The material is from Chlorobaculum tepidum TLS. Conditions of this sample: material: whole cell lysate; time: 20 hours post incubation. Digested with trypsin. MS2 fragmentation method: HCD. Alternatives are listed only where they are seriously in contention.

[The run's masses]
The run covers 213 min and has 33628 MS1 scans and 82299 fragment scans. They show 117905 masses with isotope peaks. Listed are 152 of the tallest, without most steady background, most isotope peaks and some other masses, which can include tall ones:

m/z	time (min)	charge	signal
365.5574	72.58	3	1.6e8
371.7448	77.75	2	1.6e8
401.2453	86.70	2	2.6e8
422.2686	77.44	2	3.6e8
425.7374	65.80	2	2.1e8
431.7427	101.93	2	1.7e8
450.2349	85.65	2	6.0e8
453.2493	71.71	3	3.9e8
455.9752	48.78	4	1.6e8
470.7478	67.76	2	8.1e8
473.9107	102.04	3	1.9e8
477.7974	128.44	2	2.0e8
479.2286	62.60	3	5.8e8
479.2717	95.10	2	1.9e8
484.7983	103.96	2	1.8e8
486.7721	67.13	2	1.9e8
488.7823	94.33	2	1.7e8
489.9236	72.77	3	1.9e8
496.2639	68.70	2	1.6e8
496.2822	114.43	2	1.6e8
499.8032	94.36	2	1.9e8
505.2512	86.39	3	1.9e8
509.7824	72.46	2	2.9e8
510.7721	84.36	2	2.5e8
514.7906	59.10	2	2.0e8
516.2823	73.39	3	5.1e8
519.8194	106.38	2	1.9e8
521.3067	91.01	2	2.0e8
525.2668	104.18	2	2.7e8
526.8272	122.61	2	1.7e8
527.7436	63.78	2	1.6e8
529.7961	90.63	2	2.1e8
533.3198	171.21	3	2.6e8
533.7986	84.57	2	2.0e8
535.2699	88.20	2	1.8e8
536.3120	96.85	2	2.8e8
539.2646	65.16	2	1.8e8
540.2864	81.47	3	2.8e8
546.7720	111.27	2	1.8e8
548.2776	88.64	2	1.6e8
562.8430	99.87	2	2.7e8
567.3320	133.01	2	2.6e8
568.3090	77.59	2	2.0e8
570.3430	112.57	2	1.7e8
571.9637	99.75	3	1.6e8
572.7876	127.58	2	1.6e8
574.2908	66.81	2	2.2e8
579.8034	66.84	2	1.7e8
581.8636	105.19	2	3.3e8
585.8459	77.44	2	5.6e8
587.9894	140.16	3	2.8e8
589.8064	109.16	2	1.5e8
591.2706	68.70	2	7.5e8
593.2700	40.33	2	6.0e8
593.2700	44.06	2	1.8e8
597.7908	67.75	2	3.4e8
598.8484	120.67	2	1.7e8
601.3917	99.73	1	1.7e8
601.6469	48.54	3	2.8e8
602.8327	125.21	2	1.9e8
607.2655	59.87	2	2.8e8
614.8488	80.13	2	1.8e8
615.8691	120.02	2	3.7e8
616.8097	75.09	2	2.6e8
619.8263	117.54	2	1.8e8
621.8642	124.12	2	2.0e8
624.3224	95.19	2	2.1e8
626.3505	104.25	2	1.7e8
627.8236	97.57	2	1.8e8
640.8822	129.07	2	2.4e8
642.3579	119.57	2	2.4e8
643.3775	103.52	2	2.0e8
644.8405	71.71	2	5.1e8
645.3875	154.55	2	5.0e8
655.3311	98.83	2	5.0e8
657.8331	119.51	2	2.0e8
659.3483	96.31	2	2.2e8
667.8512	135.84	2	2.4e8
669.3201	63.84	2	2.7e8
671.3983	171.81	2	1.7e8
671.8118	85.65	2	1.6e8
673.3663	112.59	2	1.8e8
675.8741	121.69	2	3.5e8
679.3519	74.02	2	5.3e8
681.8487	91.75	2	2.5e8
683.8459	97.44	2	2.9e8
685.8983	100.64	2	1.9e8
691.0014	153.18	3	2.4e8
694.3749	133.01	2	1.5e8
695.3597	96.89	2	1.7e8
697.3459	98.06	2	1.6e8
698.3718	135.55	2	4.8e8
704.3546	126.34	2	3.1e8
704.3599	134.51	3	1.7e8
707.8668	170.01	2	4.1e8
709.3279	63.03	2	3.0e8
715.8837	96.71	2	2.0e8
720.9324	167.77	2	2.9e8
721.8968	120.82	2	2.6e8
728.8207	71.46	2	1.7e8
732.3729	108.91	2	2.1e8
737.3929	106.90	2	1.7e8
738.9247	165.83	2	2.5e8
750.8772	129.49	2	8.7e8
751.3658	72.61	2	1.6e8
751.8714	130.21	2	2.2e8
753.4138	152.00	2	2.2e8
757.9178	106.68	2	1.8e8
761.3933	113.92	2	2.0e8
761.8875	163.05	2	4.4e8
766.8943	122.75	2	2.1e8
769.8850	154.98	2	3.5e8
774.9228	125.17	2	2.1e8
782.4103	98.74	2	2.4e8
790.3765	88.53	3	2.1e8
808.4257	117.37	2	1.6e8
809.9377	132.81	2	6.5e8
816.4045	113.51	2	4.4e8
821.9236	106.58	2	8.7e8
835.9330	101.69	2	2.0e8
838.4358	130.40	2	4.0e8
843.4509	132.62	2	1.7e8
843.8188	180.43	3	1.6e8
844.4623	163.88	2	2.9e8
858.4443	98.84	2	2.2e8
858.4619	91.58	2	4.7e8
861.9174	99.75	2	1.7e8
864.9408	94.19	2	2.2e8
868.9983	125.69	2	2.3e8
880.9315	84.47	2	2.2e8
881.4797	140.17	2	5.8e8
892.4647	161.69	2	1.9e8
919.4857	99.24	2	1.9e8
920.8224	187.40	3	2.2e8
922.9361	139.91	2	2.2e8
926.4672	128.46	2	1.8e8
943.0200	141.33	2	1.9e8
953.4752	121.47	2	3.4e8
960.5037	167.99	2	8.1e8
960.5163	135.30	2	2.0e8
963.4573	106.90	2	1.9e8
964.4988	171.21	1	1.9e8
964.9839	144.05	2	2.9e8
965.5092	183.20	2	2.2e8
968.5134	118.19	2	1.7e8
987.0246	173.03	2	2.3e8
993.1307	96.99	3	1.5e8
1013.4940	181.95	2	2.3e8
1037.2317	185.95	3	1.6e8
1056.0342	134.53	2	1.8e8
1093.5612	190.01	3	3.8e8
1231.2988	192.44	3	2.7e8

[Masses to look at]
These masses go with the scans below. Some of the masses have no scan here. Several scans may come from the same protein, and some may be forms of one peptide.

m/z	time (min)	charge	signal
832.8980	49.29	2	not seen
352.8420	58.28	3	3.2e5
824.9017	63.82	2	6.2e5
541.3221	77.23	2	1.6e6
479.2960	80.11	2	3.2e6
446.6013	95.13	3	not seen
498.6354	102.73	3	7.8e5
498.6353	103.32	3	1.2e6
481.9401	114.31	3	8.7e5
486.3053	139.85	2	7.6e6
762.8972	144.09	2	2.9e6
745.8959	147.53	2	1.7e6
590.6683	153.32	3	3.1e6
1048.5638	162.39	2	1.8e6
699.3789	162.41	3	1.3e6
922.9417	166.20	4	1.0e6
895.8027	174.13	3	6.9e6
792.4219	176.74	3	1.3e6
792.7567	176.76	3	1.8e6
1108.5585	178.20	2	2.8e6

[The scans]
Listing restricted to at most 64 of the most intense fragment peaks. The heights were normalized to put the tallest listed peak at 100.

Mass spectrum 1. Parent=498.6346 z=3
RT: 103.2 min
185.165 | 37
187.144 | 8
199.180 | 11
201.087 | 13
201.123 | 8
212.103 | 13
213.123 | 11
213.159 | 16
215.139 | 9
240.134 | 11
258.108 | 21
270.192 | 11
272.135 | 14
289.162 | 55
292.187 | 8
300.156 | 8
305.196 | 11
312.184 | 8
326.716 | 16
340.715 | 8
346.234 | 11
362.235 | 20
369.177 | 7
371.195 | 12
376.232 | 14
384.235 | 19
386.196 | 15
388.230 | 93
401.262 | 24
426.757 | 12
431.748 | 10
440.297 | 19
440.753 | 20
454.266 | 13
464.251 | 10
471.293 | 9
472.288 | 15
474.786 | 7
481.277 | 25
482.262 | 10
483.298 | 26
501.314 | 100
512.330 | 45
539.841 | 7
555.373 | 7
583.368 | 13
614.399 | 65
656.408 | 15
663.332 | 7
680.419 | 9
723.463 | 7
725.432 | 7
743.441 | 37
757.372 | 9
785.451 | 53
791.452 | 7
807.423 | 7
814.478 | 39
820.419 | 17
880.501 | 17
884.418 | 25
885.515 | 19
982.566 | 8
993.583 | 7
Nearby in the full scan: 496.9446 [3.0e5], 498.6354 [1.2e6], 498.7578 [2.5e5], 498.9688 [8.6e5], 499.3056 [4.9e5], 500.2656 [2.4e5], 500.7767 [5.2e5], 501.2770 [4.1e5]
Hits:
1) RLNKPAAELLVGGR: 99%
Fragment matches: int LV-CO (185.165); int AE (201.087); int LV (213.159); int PAA (240.134); b2+ (270.192); y3-NH3+ (272.135); y3+ (289.162); b5++ (305.196); b6++ (340.715); int PAAE (369.177); b7++ (376.232); b3+ (384.235); y4+ (388.230); b8-H2O++ (431.748); b8++ (440.753); int PAAEL (482.262); y5+ (501.314); b4+ (512.330); y6+ (614.399); b6+ (680.419); y7-H2O+ (725.432); y7+ (743.441); y8+ (814.478); b8+ (880.501); y9+ (885.515); y10+ (982.566); b9+ (993.583)

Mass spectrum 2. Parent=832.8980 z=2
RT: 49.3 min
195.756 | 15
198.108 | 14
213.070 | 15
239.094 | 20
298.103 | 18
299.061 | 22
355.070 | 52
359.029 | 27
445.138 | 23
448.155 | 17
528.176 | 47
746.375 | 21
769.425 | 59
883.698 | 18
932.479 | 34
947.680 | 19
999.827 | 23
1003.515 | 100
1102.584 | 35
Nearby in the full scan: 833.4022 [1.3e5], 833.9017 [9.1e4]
Hits:
1) QGEM[Oxidation]TVAVSSNGQNVK: 90%
Fragment matches: b3-NH3+ (298.103); b4-NH3+ (445.138); y7+ (746.375); y9+ (932.479); y10+ (1003.515); y11+ (1102.584)

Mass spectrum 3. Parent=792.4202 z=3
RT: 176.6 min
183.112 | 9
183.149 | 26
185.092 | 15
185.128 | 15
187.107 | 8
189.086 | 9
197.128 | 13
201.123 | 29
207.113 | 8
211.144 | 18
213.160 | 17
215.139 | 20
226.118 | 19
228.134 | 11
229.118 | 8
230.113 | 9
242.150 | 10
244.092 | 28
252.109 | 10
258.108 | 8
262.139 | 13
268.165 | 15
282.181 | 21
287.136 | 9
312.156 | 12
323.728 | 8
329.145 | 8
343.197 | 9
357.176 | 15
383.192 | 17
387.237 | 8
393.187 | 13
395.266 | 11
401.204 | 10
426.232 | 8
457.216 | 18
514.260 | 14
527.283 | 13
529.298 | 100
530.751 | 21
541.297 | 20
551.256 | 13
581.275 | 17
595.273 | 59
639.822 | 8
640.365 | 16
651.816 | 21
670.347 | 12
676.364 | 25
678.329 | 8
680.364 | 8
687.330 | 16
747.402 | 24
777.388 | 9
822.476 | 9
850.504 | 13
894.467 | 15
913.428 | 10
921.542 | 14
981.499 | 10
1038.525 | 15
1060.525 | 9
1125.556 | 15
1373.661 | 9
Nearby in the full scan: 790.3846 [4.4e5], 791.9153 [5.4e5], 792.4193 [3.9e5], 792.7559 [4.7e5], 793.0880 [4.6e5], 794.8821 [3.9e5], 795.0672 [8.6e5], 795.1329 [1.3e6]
Hits:
1) LAGAEVVPLALSESGSFAFPGIDK: 99%
Fragment matches: b2+ (185.128); b3+ (242.150); int GAE (258.108); y2+ (262.139); int PGI (268.165); int PLA (282.181); int AGAE (329.145); int GAEV (357.176); int PGID (383.192); int PLAL (395.266); int ALSE (401.204); y5+ (529.298); b6+ (541.297); b7+ (640.365); y6+ (676.364); y7+ (747.402); b9+ (850.504); y8+ (894.467); b10+ (921.542); y9+ (981.499); y10+ (1038.525); y11+ (1125.556)

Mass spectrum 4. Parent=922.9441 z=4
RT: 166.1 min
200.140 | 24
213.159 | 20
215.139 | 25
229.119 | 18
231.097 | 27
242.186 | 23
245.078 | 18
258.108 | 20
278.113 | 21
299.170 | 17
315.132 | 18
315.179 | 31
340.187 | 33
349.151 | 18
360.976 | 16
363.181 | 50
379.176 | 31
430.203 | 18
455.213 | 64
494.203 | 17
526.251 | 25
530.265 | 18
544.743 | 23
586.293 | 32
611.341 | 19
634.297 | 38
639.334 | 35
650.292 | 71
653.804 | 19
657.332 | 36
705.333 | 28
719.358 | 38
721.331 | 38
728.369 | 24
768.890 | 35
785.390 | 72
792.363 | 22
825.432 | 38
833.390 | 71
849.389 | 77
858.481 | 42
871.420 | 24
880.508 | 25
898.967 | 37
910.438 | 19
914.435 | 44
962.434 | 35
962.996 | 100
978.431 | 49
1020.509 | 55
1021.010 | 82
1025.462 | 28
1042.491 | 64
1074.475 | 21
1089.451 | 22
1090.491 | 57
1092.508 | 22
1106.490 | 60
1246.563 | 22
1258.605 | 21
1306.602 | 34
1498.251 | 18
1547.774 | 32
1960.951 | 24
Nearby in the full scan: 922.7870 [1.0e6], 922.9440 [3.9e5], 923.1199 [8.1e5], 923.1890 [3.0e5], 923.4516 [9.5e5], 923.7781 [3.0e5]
Hits:
1) GFTEIYKEYDSSDLDGAFLVYASTNVEEVNRR with an M+1 precursor: 60%
Fragment matches: b5-H2O+ (530.265); y12++ (719.358); y13++ (768.890); y6-NH3+ (785.390); y14++ (825.432); y15++ (898.967); y17++ (962.996); y18++ (1020.509); y18++ isotope (1021.010); b10+ (1246.563)

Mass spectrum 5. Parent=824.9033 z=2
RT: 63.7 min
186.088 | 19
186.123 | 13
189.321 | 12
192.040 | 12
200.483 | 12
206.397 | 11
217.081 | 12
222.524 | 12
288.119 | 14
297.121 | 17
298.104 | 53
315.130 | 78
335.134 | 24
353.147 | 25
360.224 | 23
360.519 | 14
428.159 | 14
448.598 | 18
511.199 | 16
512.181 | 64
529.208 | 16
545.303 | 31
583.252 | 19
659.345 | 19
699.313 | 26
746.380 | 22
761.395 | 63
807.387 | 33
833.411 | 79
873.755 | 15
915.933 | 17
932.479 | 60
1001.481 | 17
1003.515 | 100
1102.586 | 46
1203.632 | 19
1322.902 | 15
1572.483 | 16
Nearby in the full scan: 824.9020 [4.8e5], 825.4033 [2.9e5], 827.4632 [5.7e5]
Against scan 2, the neutral mass is about 15.99 Da lighter. Recurring here: that scan's y7+, y9+, y10+ and y11+.
Hits:
1) QGEMTVAVSSNGQNVK: 99%
Fragment matches: b2+ (186.088); b3-H2O+ (297.121); b3-NH3+ (298.104); b3+ (315.130); y3+ (360.224); b4-H2O+ (428.159); b5-H2O+ (529.208); y5+ (545.303); y6+ (659.345); b7-H2O+ (699.313); y7+ (746.380); y8+ (833.411); y9+ (932.479); y10+ (1003.515); y11+ (1102.586); y12+ (1203.632)

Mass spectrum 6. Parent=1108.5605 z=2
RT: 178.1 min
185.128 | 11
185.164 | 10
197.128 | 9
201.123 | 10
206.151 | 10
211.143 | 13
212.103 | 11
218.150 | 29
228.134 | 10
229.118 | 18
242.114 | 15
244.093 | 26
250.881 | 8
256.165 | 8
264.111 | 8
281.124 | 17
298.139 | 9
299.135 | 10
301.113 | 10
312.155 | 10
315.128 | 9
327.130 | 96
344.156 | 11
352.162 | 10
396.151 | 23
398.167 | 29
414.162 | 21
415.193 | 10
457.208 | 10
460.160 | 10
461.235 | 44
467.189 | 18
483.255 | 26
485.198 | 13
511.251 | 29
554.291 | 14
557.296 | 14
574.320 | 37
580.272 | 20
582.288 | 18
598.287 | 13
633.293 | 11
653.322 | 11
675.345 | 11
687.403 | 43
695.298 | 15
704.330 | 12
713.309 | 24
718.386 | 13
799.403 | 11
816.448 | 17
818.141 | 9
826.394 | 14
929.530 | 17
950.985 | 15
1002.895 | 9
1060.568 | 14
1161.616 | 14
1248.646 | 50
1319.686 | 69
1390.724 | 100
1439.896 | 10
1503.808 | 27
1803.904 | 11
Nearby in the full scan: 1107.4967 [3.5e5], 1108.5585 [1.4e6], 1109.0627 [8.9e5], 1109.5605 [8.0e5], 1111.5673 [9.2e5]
Hits:
1) IDSPGGDALAASTMLELLNEAK: 99%
Fragment matches: int AL (185.128); a2+ (201.123); int PGG (212.103); y2+ (218.150); int LN (228.134); b2+ (229.118); int SPG (242.114); int NE (244.093); int ALA (256.165); b3-H2O+ (298.139); int SPGG (299.135); int GGDA (301.113); int NEA (315.128); int PGGD (327.130); int PGGDA (398.167); y4+ (461.235); int PGGDAL (511.251); y5-NH3+ (557.296); y5+ (574.320); y6+ (687.403); b8-H2O+ (695.298); b8+ (713.309); y7+ (816.448); b9+ (826.394); y8+ (929.530); y19++ (950.985); y9+ (1060.568); y10+ (1161.616); y11+ (1248.646); y12+ (1319.686); y13+ (1390.724); y14+ (1503.808); y18+ (1803.904)

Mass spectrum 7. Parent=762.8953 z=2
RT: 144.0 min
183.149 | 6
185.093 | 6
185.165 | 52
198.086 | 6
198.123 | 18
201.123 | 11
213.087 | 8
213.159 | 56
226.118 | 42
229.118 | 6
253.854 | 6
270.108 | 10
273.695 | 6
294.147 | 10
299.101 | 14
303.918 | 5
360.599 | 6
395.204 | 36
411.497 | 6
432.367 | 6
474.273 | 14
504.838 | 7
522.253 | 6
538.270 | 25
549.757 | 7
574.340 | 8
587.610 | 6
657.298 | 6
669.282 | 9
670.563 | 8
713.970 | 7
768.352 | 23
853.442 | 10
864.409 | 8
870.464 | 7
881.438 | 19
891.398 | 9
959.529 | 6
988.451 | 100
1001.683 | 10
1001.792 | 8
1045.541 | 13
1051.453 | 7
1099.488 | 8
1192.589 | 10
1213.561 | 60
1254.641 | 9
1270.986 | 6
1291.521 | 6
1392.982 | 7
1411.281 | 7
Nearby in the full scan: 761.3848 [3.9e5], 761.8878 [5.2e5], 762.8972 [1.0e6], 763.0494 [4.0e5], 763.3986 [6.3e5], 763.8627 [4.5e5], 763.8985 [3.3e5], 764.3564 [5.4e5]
Hits:
1) VLVPQPSFFDYGR: 99%
Fragment matches: int PS (185.093); a2+ (185.165); int PQ-CO (198.123); b2+ (213.159); int PQ (226.118); y3+ (395.204); y9-H2O++ (549.757); y5+ (657.298); y7+ (891.398); y8+ (988.451); y9-NH3+ (1099.488); y10+ (1213.561)

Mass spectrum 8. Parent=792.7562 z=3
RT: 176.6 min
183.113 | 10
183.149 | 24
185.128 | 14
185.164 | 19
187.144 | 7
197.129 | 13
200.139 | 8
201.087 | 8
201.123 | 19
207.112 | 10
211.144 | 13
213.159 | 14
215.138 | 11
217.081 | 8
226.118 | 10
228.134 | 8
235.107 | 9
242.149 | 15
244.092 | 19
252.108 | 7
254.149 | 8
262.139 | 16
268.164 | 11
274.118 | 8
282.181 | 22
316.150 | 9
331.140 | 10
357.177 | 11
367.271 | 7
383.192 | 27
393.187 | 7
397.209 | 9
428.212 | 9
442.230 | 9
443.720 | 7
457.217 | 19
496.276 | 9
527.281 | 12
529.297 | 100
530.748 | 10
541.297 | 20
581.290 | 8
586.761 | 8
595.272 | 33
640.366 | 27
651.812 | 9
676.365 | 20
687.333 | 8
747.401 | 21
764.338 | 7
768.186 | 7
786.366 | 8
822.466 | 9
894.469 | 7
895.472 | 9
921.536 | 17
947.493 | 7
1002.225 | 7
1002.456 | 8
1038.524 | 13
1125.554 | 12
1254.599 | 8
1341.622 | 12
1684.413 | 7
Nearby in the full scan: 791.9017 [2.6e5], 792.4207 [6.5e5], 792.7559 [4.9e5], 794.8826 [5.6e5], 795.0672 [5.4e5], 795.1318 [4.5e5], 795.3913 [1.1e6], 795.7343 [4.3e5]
Hits:
1) LAGAEVVPLALSESGSFAFPGIDK with an M+1 precursor: 99%
Fragment matches: b2+ (185.128); b3+ (242.149); y2+ (262.139); int PGI (268.164); int PLA (282.181); int GAEV (357.177); int PGID (383.192); b5+ (442.230); y5+ (529.297); b6+ (541.297); b7+ (640.366); y6+ (676.365); y7+ (747.401); y8+ (894.469); y8+ isotope (895.472); b10+ (921.536); y10+ (1038.524); y11+ (1125.554); y12+ (1254.599); y13+ (1341.622)

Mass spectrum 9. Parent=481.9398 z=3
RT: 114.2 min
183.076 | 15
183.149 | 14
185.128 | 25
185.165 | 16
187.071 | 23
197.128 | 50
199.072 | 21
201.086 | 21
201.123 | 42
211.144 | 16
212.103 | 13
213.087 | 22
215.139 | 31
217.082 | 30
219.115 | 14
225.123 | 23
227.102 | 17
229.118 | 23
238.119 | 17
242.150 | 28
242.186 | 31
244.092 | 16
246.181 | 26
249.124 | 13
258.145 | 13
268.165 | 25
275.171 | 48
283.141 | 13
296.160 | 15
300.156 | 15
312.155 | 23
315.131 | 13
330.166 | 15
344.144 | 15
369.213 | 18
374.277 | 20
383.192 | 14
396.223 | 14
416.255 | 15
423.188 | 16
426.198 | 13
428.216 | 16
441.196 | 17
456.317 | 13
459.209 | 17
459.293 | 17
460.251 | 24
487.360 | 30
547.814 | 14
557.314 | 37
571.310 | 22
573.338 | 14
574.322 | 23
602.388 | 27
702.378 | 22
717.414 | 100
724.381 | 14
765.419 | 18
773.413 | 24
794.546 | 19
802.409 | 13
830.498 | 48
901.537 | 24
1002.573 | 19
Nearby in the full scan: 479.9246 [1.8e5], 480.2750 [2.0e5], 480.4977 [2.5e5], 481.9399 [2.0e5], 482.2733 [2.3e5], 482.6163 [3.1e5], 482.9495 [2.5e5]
Hits:
1) EALQTAIDDLKVK: 99%
Fragment matches: b2-H2O+ (183.076); b2+ (201.086); y2+ (246.181); b3-H2O+ (296.160); int AID (300.156); int IDD (344.144); y3+ (374.277); y4+ (487.360); y10-NH3++ (557.314); y5+ (602.388); y6+ (717.414); y7+ (830.498); y8+ (901.537)

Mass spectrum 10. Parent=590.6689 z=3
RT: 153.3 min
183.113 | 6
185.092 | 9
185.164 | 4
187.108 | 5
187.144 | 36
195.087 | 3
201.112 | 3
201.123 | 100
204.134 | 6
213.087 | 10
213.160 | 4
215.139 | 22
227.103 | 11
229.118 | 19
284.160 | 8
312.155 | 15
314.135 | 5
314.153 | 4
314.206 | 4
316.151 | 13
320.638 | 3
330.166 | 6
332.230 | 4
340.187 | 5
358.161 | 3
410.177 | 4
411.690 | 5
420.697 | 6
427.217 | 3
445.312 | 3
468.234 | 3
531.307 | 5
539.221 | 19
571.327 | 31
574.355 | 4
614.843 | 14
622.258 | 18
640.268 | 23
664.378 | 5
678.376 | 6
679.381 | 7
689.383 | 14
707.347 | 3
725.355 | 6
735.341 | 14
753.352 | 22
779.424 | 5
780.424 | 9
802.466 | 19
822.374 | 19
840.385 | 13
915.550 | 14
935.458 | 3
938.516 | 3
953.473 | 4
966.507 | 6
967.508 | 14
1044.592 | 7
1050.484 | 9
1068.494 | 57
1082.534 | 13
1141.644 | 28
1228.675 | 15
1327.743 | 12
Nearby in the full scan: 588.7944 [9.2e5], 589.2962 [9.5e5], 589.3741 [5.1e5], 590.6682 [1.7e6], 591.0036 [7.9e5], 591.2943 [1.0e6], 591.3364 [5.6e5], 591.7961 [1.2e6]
Hits:
1) DITIVSPEIIDELKGK: 99%
Fragment matches: int SP (185.092); int IV-CO (185.164); y2-NH3+ (187.108); int IT-CO (187.144); a2+ (201.123); y2+ (204.134); int IV (213.160); int IT (215.139); int PE (227.103); b2+ (229.118); int VSP (284.160); b3-H2O+ (312.155); int SPE (314.135); int TIV (314.206); b3+ (330.166); y3+ (332.230); int PEI (340.187); int IDE (358.161); int SPEI (427.217); y4+ (445.312); y10++ (571.327); y5+ (574.355); y11++ (614.843); y12++ (664.378); y6+ (689.383); y7+ (802.466); y8+ (915.550); y9+ (1044.592); y10+ (1141.644); y11+ (1228.675); y12+ (1327.743)

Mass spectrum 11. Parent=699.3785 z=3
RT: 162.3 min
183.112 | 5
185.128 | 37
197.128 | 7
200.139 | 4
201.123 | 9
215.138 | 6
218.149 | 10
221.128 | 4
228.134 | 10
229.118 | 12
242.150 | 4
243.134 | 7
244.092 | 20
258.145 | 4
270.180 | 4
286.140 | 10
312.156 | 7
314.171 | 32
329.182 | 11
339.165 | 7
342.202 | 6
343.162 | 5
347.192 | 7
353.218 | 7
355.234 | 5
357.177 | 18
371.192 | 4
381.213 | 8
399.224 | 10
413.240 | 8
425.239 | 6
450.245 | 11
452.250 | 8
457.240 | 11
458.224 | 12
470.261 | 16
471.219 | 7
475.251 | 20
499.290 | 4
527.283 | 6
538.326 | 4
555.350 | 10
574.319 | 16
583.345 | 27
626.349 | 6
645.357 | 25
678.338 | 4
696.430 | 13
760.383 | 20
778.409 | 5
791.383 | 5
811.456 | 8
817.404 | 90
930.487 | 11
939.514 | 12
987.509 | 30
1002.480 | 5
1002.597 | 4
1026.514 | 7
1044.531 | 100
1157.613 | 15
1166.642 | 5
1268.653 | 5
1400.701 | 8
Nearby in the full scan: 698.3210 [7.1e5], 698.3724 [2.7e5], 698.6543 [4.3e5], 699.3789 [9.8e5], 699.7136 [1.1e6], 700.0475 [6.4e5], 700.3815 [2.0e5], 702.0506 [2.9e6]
Hits:
1) ALEVGLIDQIGGLGDAVQEAK: 99%
Fragment matches: b2+ (185.128); y2-H2O+ (200.139); y2-NH3+ (201.123); int LE-CO (215.138); y2+ (218.149); int VQ (228.134); int EV (229.118); int QI (242.150); int LE (243.134); int DQ (244.092); int VGL (270.180); int EVG (286.140); b3+ (314.171); y3-H2O+ (329.182); int LEV (342.202); int GLGD (343.162); y3+ (347.192); int IDQ (357.177); int LEVG (399.224); b4+ (413.240); b5-H2O+ (452.250); y4-H2O+ (457.240); y4-NH3+ (458.224); b5+ (470.261); y4+ (475.251); a6+ (555.350); y5+ (574.319); b6+ (583.345); y6+ (645.357); b7+ (696.430); y7+ (760.383); b8+ (811.456); y8+ (817.404); y9+ (930.487); b9+ (939.514); y10+ (987.509); y11-H2O+ (1026.514); y11+ (1044.531); y12+ (1157.613); b12+ (1166.642); y13-NH3+ (1268.653); y14+ (1400.701)

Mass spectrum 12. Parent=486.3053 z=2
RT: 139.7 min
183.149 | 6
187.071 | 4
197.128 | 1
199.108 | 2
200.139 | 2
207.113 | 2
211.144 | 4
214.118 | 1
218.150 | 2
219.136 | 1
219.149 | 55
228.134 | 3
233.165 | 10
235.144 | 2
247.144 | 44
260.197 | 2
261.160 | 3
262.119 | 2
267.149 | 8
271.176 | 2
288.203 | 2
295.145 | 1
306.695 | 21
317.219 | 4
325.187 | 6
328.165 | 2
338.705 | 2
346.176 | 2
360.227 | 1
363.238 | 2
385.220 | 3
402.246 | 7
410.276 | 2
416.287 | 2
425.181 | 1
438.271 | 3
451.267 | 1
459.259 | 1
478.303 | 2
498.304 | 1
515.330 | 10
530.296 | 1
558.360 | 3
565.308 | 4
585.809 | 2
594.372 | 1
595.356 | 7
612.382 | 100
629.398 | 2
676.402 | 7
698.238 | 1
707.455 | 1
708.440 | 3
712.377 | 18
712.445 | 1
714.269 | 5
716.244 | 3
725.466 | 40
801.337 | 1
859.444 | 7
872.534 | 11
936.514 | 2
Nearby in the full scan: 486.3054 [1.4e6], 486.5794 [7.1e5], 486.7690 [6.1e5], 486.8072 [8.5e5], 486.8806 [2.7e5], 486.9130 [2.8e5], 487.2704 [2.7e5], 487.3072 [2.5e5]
Hits:
1) VFLPLNIR: 99%
Fragment matches: int LP-CO (183.149); int LN-CO (200.139); int LP (211.144); a2+ (219.149); int LN (228.134); int FL-CO (233.165); b2+ (247.144); int FL (261.160); y2-NH3+ (271.176); y2+ (288.203); y5++ (306.695); int PLN (325.187); b3+ (360.227); y6++ (363.238); y3-NH3+ (385.220); y3+ (402.246); int LPLN (438.271); y4-NH3+ (498.304); y4+ (515.330); y5-NH3+ (595.356); y5+ (612.382); y6-NH3+ (708.440); y6+ (725.466); y7+ (872.534)

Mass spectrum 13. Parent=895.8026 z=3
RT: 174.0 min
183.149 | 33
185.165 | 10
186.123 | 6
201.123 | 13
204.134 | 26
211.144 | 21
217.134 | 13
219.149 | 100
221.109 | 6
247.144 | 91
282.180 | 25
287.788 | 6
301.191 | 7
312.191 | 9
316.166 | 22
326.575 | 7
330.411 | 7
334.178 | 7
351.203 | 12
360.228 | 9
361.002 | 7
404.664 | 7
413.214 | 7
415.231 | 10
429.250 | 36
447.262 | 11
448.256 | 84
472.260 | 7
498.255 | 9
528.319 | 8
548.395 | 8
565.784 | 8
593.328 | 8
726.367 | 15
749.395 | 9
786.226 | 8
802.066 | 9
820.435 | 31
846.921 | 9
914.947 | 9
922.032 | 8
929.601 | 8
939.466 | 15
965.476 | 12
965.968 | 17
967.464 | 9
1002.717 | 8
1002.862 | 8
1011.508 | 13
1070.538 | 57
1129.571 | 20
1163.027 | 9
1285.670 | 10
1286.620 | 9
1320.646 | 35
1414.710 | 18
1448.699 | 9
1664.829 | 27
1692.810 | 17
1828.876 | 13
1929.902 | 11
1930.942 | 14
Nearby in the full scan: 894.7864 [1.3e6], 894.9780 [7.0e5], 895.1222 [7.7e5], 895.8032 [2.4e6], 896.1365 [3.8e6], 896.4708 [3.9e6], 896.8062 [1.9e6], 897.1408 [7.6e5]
Hits:
1) FVLSVPLTGELDERPPDAGPFPFGK: 99%
Fragment matches: int PL-CO (183.149); y2-H2O+ (186.123); int LS (201.123); y2+ (204.134); int PL (211.144); a2+ (219.149); b2+ (247.144); int PLT (312.191); y3-NH3+ (334.178); y3+ (351.203); b3+ (360.228); b4-H2O+ (429.250); b4+ (447.262); y4+ (448.256); int PLTGE (498.255); b5-H2O+ (528.319); y7+ (749.395); y8+ (820.435); y17++ (914.947); y18++ (965.476); y20++ (1070.538); y11+ (1129.571); y12+ (1285.670); y13+ (1414.710); y17+ (1828.876)

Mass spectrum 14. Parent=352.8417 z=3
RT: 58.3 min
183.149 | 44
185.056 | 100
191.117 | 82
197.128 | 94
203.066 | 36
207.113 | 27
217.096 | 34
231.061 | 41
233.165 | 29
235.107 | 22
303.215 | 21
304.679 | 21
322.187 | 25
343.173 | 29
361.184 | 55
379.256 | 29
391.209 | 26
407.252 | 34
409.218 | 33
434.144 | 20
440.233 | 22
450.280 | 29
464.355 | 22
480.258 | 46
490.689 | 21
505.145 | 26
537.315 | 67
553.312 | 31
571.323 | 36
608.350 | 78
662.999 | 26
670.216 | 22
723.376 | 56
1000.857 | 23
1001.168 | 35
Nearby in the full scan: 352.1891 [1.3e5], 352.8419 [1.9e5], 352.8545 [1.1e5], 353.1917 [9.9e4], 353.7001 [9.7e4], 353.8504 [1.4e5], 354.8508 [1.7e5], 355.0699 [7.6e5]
Hits:
1) AFDDASFRK: 99%
Fragment matches: a2+ (191.117); y2+ (303.215); y5++ (304.679); int SFR (391.209); y3+ (450.280); y4+ (537.315); y5+ (608.350); y6+ (723.376)

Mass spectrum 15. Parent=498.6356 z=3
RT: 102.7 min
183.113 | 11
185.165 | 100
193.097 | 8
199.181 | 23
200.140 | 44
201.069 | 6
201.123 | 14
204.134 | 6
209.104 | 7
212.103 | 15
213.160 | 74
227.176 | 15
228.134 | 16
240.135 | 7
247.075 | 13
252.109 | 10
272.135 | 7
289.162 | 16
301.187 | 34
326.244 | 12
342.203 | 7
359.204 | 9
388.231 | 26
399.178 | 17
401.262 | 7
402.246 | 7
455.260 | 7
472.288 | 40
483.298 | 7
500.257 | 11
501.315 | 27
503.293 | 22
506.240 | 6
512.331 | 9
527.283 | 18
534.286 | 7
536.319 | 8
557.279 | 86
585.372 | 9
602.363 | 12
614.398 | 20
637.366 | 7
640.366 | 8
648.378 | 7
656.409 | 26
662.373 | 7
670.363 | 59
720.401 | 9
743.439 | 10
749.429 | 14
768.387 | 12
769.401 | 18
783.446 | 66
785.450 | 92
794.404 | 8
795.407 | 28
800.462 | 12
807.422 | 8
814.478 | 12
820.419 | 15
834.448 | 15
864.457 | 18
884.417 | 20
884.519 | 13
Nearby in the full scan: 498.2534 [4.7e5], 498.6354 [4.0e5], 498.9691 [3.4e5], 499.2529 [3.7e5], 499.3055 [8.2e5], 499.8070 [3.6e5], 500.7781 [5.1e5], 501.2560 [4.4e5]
Same precursor as scan 1. Shared peaks include scan 1's b4+, y3+, y4+, y5+, y6+, y7+ and y8+.
Hits:
1) RLNKPAAELLVGGR: 90%
Fragment matches: y3-NH3+ (272.135); y3+ (289.162); y4+ (388.231); y5+ (501.315); b4+ (512.331); y6+ (614.398); y7+ (743.439); y8+ (814.478)
Likely co-fragmented peptide: IVEALPSIR, charge 2, m/z 499.31; its peaks: b2+ (213.160); b3+ (342.203); y4+ (472.288); y5+ (585.372); y6+ (656.409); y7+ (785.450); y8+ (884.519)

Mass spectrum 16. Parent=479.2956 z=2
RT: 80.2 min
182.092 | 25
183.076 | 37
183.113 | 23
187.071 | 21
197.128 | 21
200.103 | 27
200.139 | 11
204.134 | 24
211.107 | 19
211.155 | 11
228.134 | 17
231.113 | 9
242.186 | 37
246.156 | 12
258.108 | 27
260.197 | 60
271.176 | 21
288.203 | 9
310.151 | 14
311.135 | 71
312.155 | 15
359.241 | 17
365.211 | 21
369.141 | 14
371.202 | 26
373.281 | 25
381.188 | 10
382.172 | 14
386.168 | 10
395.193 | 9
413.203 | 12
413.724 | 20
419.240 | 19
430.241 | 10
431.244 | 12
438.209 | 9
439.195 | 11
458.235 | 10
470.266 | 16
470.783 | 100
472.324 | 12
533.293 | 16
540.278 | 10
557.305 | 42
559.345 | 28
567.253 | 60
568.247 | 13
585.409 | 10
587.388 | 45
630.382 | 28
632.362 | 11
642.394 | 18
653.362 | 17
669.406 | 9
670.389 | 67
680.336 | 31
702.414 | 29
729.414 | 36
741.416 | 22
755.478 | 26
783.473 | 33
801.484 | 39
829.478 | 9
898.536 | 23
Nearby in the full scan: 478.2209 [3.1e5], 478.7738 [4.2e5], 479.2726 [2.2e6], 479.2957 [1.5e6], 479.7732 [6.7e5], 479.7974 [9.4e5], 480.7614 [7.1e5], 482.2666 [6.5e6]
Hits:
1) RVDSVLLR: 99%
Fragment matches: y2-NH3+ (271.176); y2+ (288.203); b3+ (371.202); a4+ (430.241); b4+ (458.235); p-NH3++ (470.783); b5-NH3+ (540.278); b5+ (557.305); y5+ (587.388); a6+ (642.394); b6-NH3+ (653.362); b6+ (670.389); y6+ (702.414); a7+ (755.478); b7+ (783.473); y7+ (801.484)

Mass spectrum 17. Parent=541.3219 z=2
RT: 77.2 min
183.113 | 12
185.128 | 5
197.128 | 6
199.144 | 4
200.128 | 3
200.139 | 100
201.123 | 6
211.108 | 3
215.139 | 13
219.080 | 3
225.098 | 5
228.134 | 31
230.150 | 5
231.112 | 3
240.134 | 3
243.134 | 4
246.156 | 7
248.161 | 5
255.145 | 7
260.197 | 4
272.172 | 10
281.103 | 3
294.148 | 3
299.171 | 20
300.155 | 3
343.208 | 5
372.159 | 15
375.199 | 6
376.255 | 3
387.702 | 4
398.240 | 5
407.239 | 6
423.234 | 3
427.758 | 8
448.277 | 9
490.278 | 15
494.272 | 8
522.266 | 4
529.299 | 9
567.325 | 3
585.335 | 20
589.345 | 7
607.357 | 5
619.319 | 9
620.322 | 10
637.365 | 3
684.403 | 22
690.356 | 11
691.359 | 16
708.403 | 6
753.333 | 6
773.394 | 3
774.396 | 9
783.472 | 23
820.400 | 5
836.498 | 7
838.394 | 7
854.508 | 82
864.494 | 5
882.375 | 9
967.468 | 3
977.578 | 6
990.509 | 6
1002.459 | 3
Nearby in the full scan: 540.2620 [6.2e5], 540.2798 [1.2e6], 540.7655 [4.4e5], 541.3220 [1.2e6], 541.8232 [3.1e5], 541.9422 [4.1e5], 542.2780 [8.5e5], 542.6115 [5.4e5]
Hits:
1) NIAVVHSLTK: 99%
Fragment matches: int SL-H2O (183.113); int IA (185.128); int LT-H2O (197.128); int VV (199.144); a2+ (200.139); int SL (201.123); b2-NH3+ (211.108); int LT (215.139); int HS (225.098); b2+ (228.134); y2-H2O+ (230.150); y2+ (248.161); b3+ (299.171); b4+ (398.240); int AVVH (407.239); int VVHS (423.234); y8++ (427.758); y4+ (448.277); y5-H2O+ (567.325); y5+ (585.335); y6+ (684.403); y7+ (783.472); y8-H2O+ (836.498); y8+ (854.508)
Likely co-fragmented peptide: EIM[Oxidation]AEFAPR, charge 2, m/z 540.26; its peaks: b2+ (243.134); y2+ (272.172); y3+ (343.208); y4+ (490.278); y5+ (619.319); y6+ (690.356)

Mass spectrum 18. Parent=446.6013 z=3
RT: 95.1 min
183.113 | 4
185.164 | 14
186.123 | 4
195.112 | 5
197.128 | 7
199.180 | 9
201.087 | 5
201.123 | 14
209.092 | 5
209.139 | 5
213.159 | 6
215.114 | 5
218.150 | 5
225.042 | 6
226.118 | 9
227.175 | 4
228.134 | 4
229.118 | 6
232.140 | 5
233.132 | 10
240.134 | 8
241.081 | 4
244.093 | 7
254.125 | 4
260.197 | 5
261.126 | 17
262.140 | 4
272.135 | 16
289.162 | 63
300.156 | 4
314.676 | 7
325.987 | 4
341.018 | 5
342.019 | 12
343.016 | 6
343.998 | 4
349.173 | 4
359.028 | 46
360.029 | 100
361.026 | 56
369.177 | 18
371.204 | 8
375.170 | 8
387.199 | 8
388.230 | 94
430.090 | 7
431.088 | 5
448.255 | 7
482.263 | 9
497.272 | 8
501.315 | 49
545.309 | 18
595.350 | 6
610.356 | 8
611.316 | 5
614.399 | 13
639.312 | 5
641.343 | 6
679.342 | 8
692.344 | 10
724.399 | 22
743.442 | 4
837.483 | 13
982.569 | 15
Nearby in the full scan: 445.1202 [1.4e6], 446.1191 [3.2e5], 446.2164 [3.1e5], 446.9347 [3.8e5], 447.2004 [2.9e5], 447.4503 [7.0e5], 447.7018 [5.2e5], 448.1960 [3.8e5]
Against scan 1, the neutral mass is about 156.10 Da lighter. Recurring here: that scan's y3+, y4+, y5+, y6+, y7+ and y10+. Shifted by that mass: that scan's b3+ to 228.134 (b2+ here), b8+ to 724.399 (b7+ here), b9+ to 837.483 (b8+ here).
Hits:
1) LNKPAAELLVGGR: 99%
Fragment matches: y2-NH3+ (215.114); b2+ (228.134); y2+ (232.140); int PAA (240.134); y3-NH3+ (272.135); y3+ (289.162); int PAAE (369.177); y4-NH3+ (371.204); y4+ (388.230); int PAAEL (482.263); y5+ (501.315); b6+ (595.350); y6+ (614.399); b7+ (724.399); y7+ (743.442); b8+ (837.483); y10+ (982.569)

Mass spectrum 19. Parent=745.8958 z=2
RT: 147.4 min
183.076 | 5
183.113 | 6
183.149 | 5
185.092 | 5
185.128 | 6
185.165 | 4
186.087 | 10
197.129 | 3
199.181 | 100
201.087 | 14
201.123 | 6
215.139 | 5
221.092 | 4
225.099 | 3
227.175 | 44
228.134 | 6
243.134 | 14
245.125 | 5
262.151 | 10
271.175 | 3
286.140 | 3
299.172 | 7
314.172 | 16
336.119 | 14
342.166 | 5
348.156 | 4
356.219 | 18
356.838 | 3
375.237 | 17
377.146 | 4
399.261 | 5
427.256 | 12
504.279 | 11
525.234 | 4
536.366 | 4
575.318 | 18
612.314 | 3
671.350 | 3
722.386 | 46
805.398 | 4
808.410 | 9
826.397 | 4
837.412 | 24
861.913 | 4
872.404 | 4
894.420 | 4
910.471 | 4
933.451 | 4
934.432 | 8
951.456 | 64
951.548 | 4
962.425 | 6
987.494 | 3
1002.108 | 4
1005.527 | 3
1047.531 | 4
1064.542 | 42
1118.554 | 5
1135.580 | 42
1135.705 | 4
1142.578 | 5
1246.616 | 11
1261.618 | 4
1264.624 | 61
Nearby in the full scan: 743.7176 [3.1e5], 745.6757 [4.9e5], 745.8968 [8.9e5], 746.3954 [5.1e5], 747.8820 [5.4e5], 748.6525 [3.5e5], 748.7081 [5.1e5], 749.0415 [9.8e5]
Hits:
1) LIEALNDFAELSR: 99%
Fragment matches: int EA-H2O (183.076); int LS-H2O (183.113); int AL (185.128); a2+ (199.181); int EA (201.087); int LS (201.123); int IE-CO (215.139); b2+ (227.175); int LN (228.134); int IE (243.134); y2-NH3+ (245.125); y2+ (262.151); int ALN (299.172); int IEA (314.172); int FAE (348.156); b3+ (356.219); y3+ (375.237); int NDF (377.146); a4+ (399.261); b4+ (427.256); y4+ (504.279); y5+ (575.318); y6+ (722.386); y7+ (837.412); y8-H2O+ (933.451); y8-NH3+ (934.432); y8+ (951.456); y9+ (1064.542); y10-NH3+ (1118.554); y10+ (1135.580); y11-H2O+ (1246.616); y11+ (1264.624)

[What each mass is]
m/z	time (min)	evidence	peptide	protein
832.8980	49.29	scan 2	QGEM[Oxidation]TVAVSSNGQNVK	precorrin-2 dehydrogenase (Q8KAC4)
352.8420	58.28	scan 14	AFDDASFRK	sppA
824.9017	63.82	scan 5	QGEMTVAVSSNGQNVK	precorrin-2 dehydrogenase (Q8KAC4)
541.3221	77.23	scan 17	NIAVVHSLTK	threonine-phosphate decarboxylase (Q8KDV5)
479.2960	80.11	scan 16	RVDSVLLR	sppA
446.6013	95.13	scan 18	LNKPAAELLVGGR	sppA
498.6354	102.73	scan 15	RLNKPAAELLVGGR	sppA
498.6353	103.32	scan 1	RLNKPAAELLVGGR	sppA
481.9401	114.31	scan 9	EALQTAIDDLKVK	sppA
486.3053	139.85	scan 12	VFLPLNIR	precorrin-2 dehydrogenase (Q8KAC4)
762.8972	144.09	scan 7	VLVPQPSFFDYGR	threonine-phosphate decarboxylase (Q8KDV5)
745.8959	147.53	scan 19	LIEALNDFAELSR	threonine-phosphate decarboxylase (Q8KDV5)
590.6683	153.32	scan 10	DITIVSPEIIDELKGK	precorrin-2 dehydrogenase (Q8KAC4)
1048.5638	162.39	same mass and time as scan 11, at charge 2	ALEVGLIDQIGGLGDAVQEAK	sppA
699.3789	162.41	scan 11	ALEVGLIDQIGGLGDAVQEAK	sppA
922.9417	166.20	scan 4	GFTEIYKEYDSSDLDGAFLVYASTNVEEVNRR with an M+1 precursor (uncertain)	precorrin-2 dehydrogenase (Q8KAC4), if the peptide is right
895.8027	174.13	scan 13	FVLSVPLTGELDERPPDAGPFPFGK	sppA
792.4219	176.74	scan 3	LAGAEVVPLALSESGSFAFPGIDK	threonine-phosphate decarboxylase (Q8KDV5)
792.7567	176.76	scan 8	LAGAEVVPLALSESGSFAFPGIDK with an M+1 precursor	threonine-phosphate decarboxylase (Q8KDV5)
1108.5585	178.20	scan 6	IDSPGGDALAASTMLELLNEAK	sppA

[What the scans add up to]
- Scans 1, 6, 9, 11, 13, 14, 15, 16 and 18: 8 peptides of Protease IV (sppA, Q8KBY8). These scans cover residues 45-69, 91-98, 269-282, 330-342, 348-369, 444-452 and 493-513 of its 597 residues.
- Scans 2, 5, 10 and 12: 3 peptides of precorrin-2 dehydrogenase (CT2239, Q8KAC4). These scans cover residues 7-14, 42-57 and 120-135 of its 157 residues. Scan 4 may belong here too.
- Scans 3, 7, 8, 17 and 19: 4 peptides of threonine-phosphate decarboxylase (CT0939, Q8KDV5). These scans cover residues 96-108, 112-135, 203-212 and 346-358 of its 369 residues.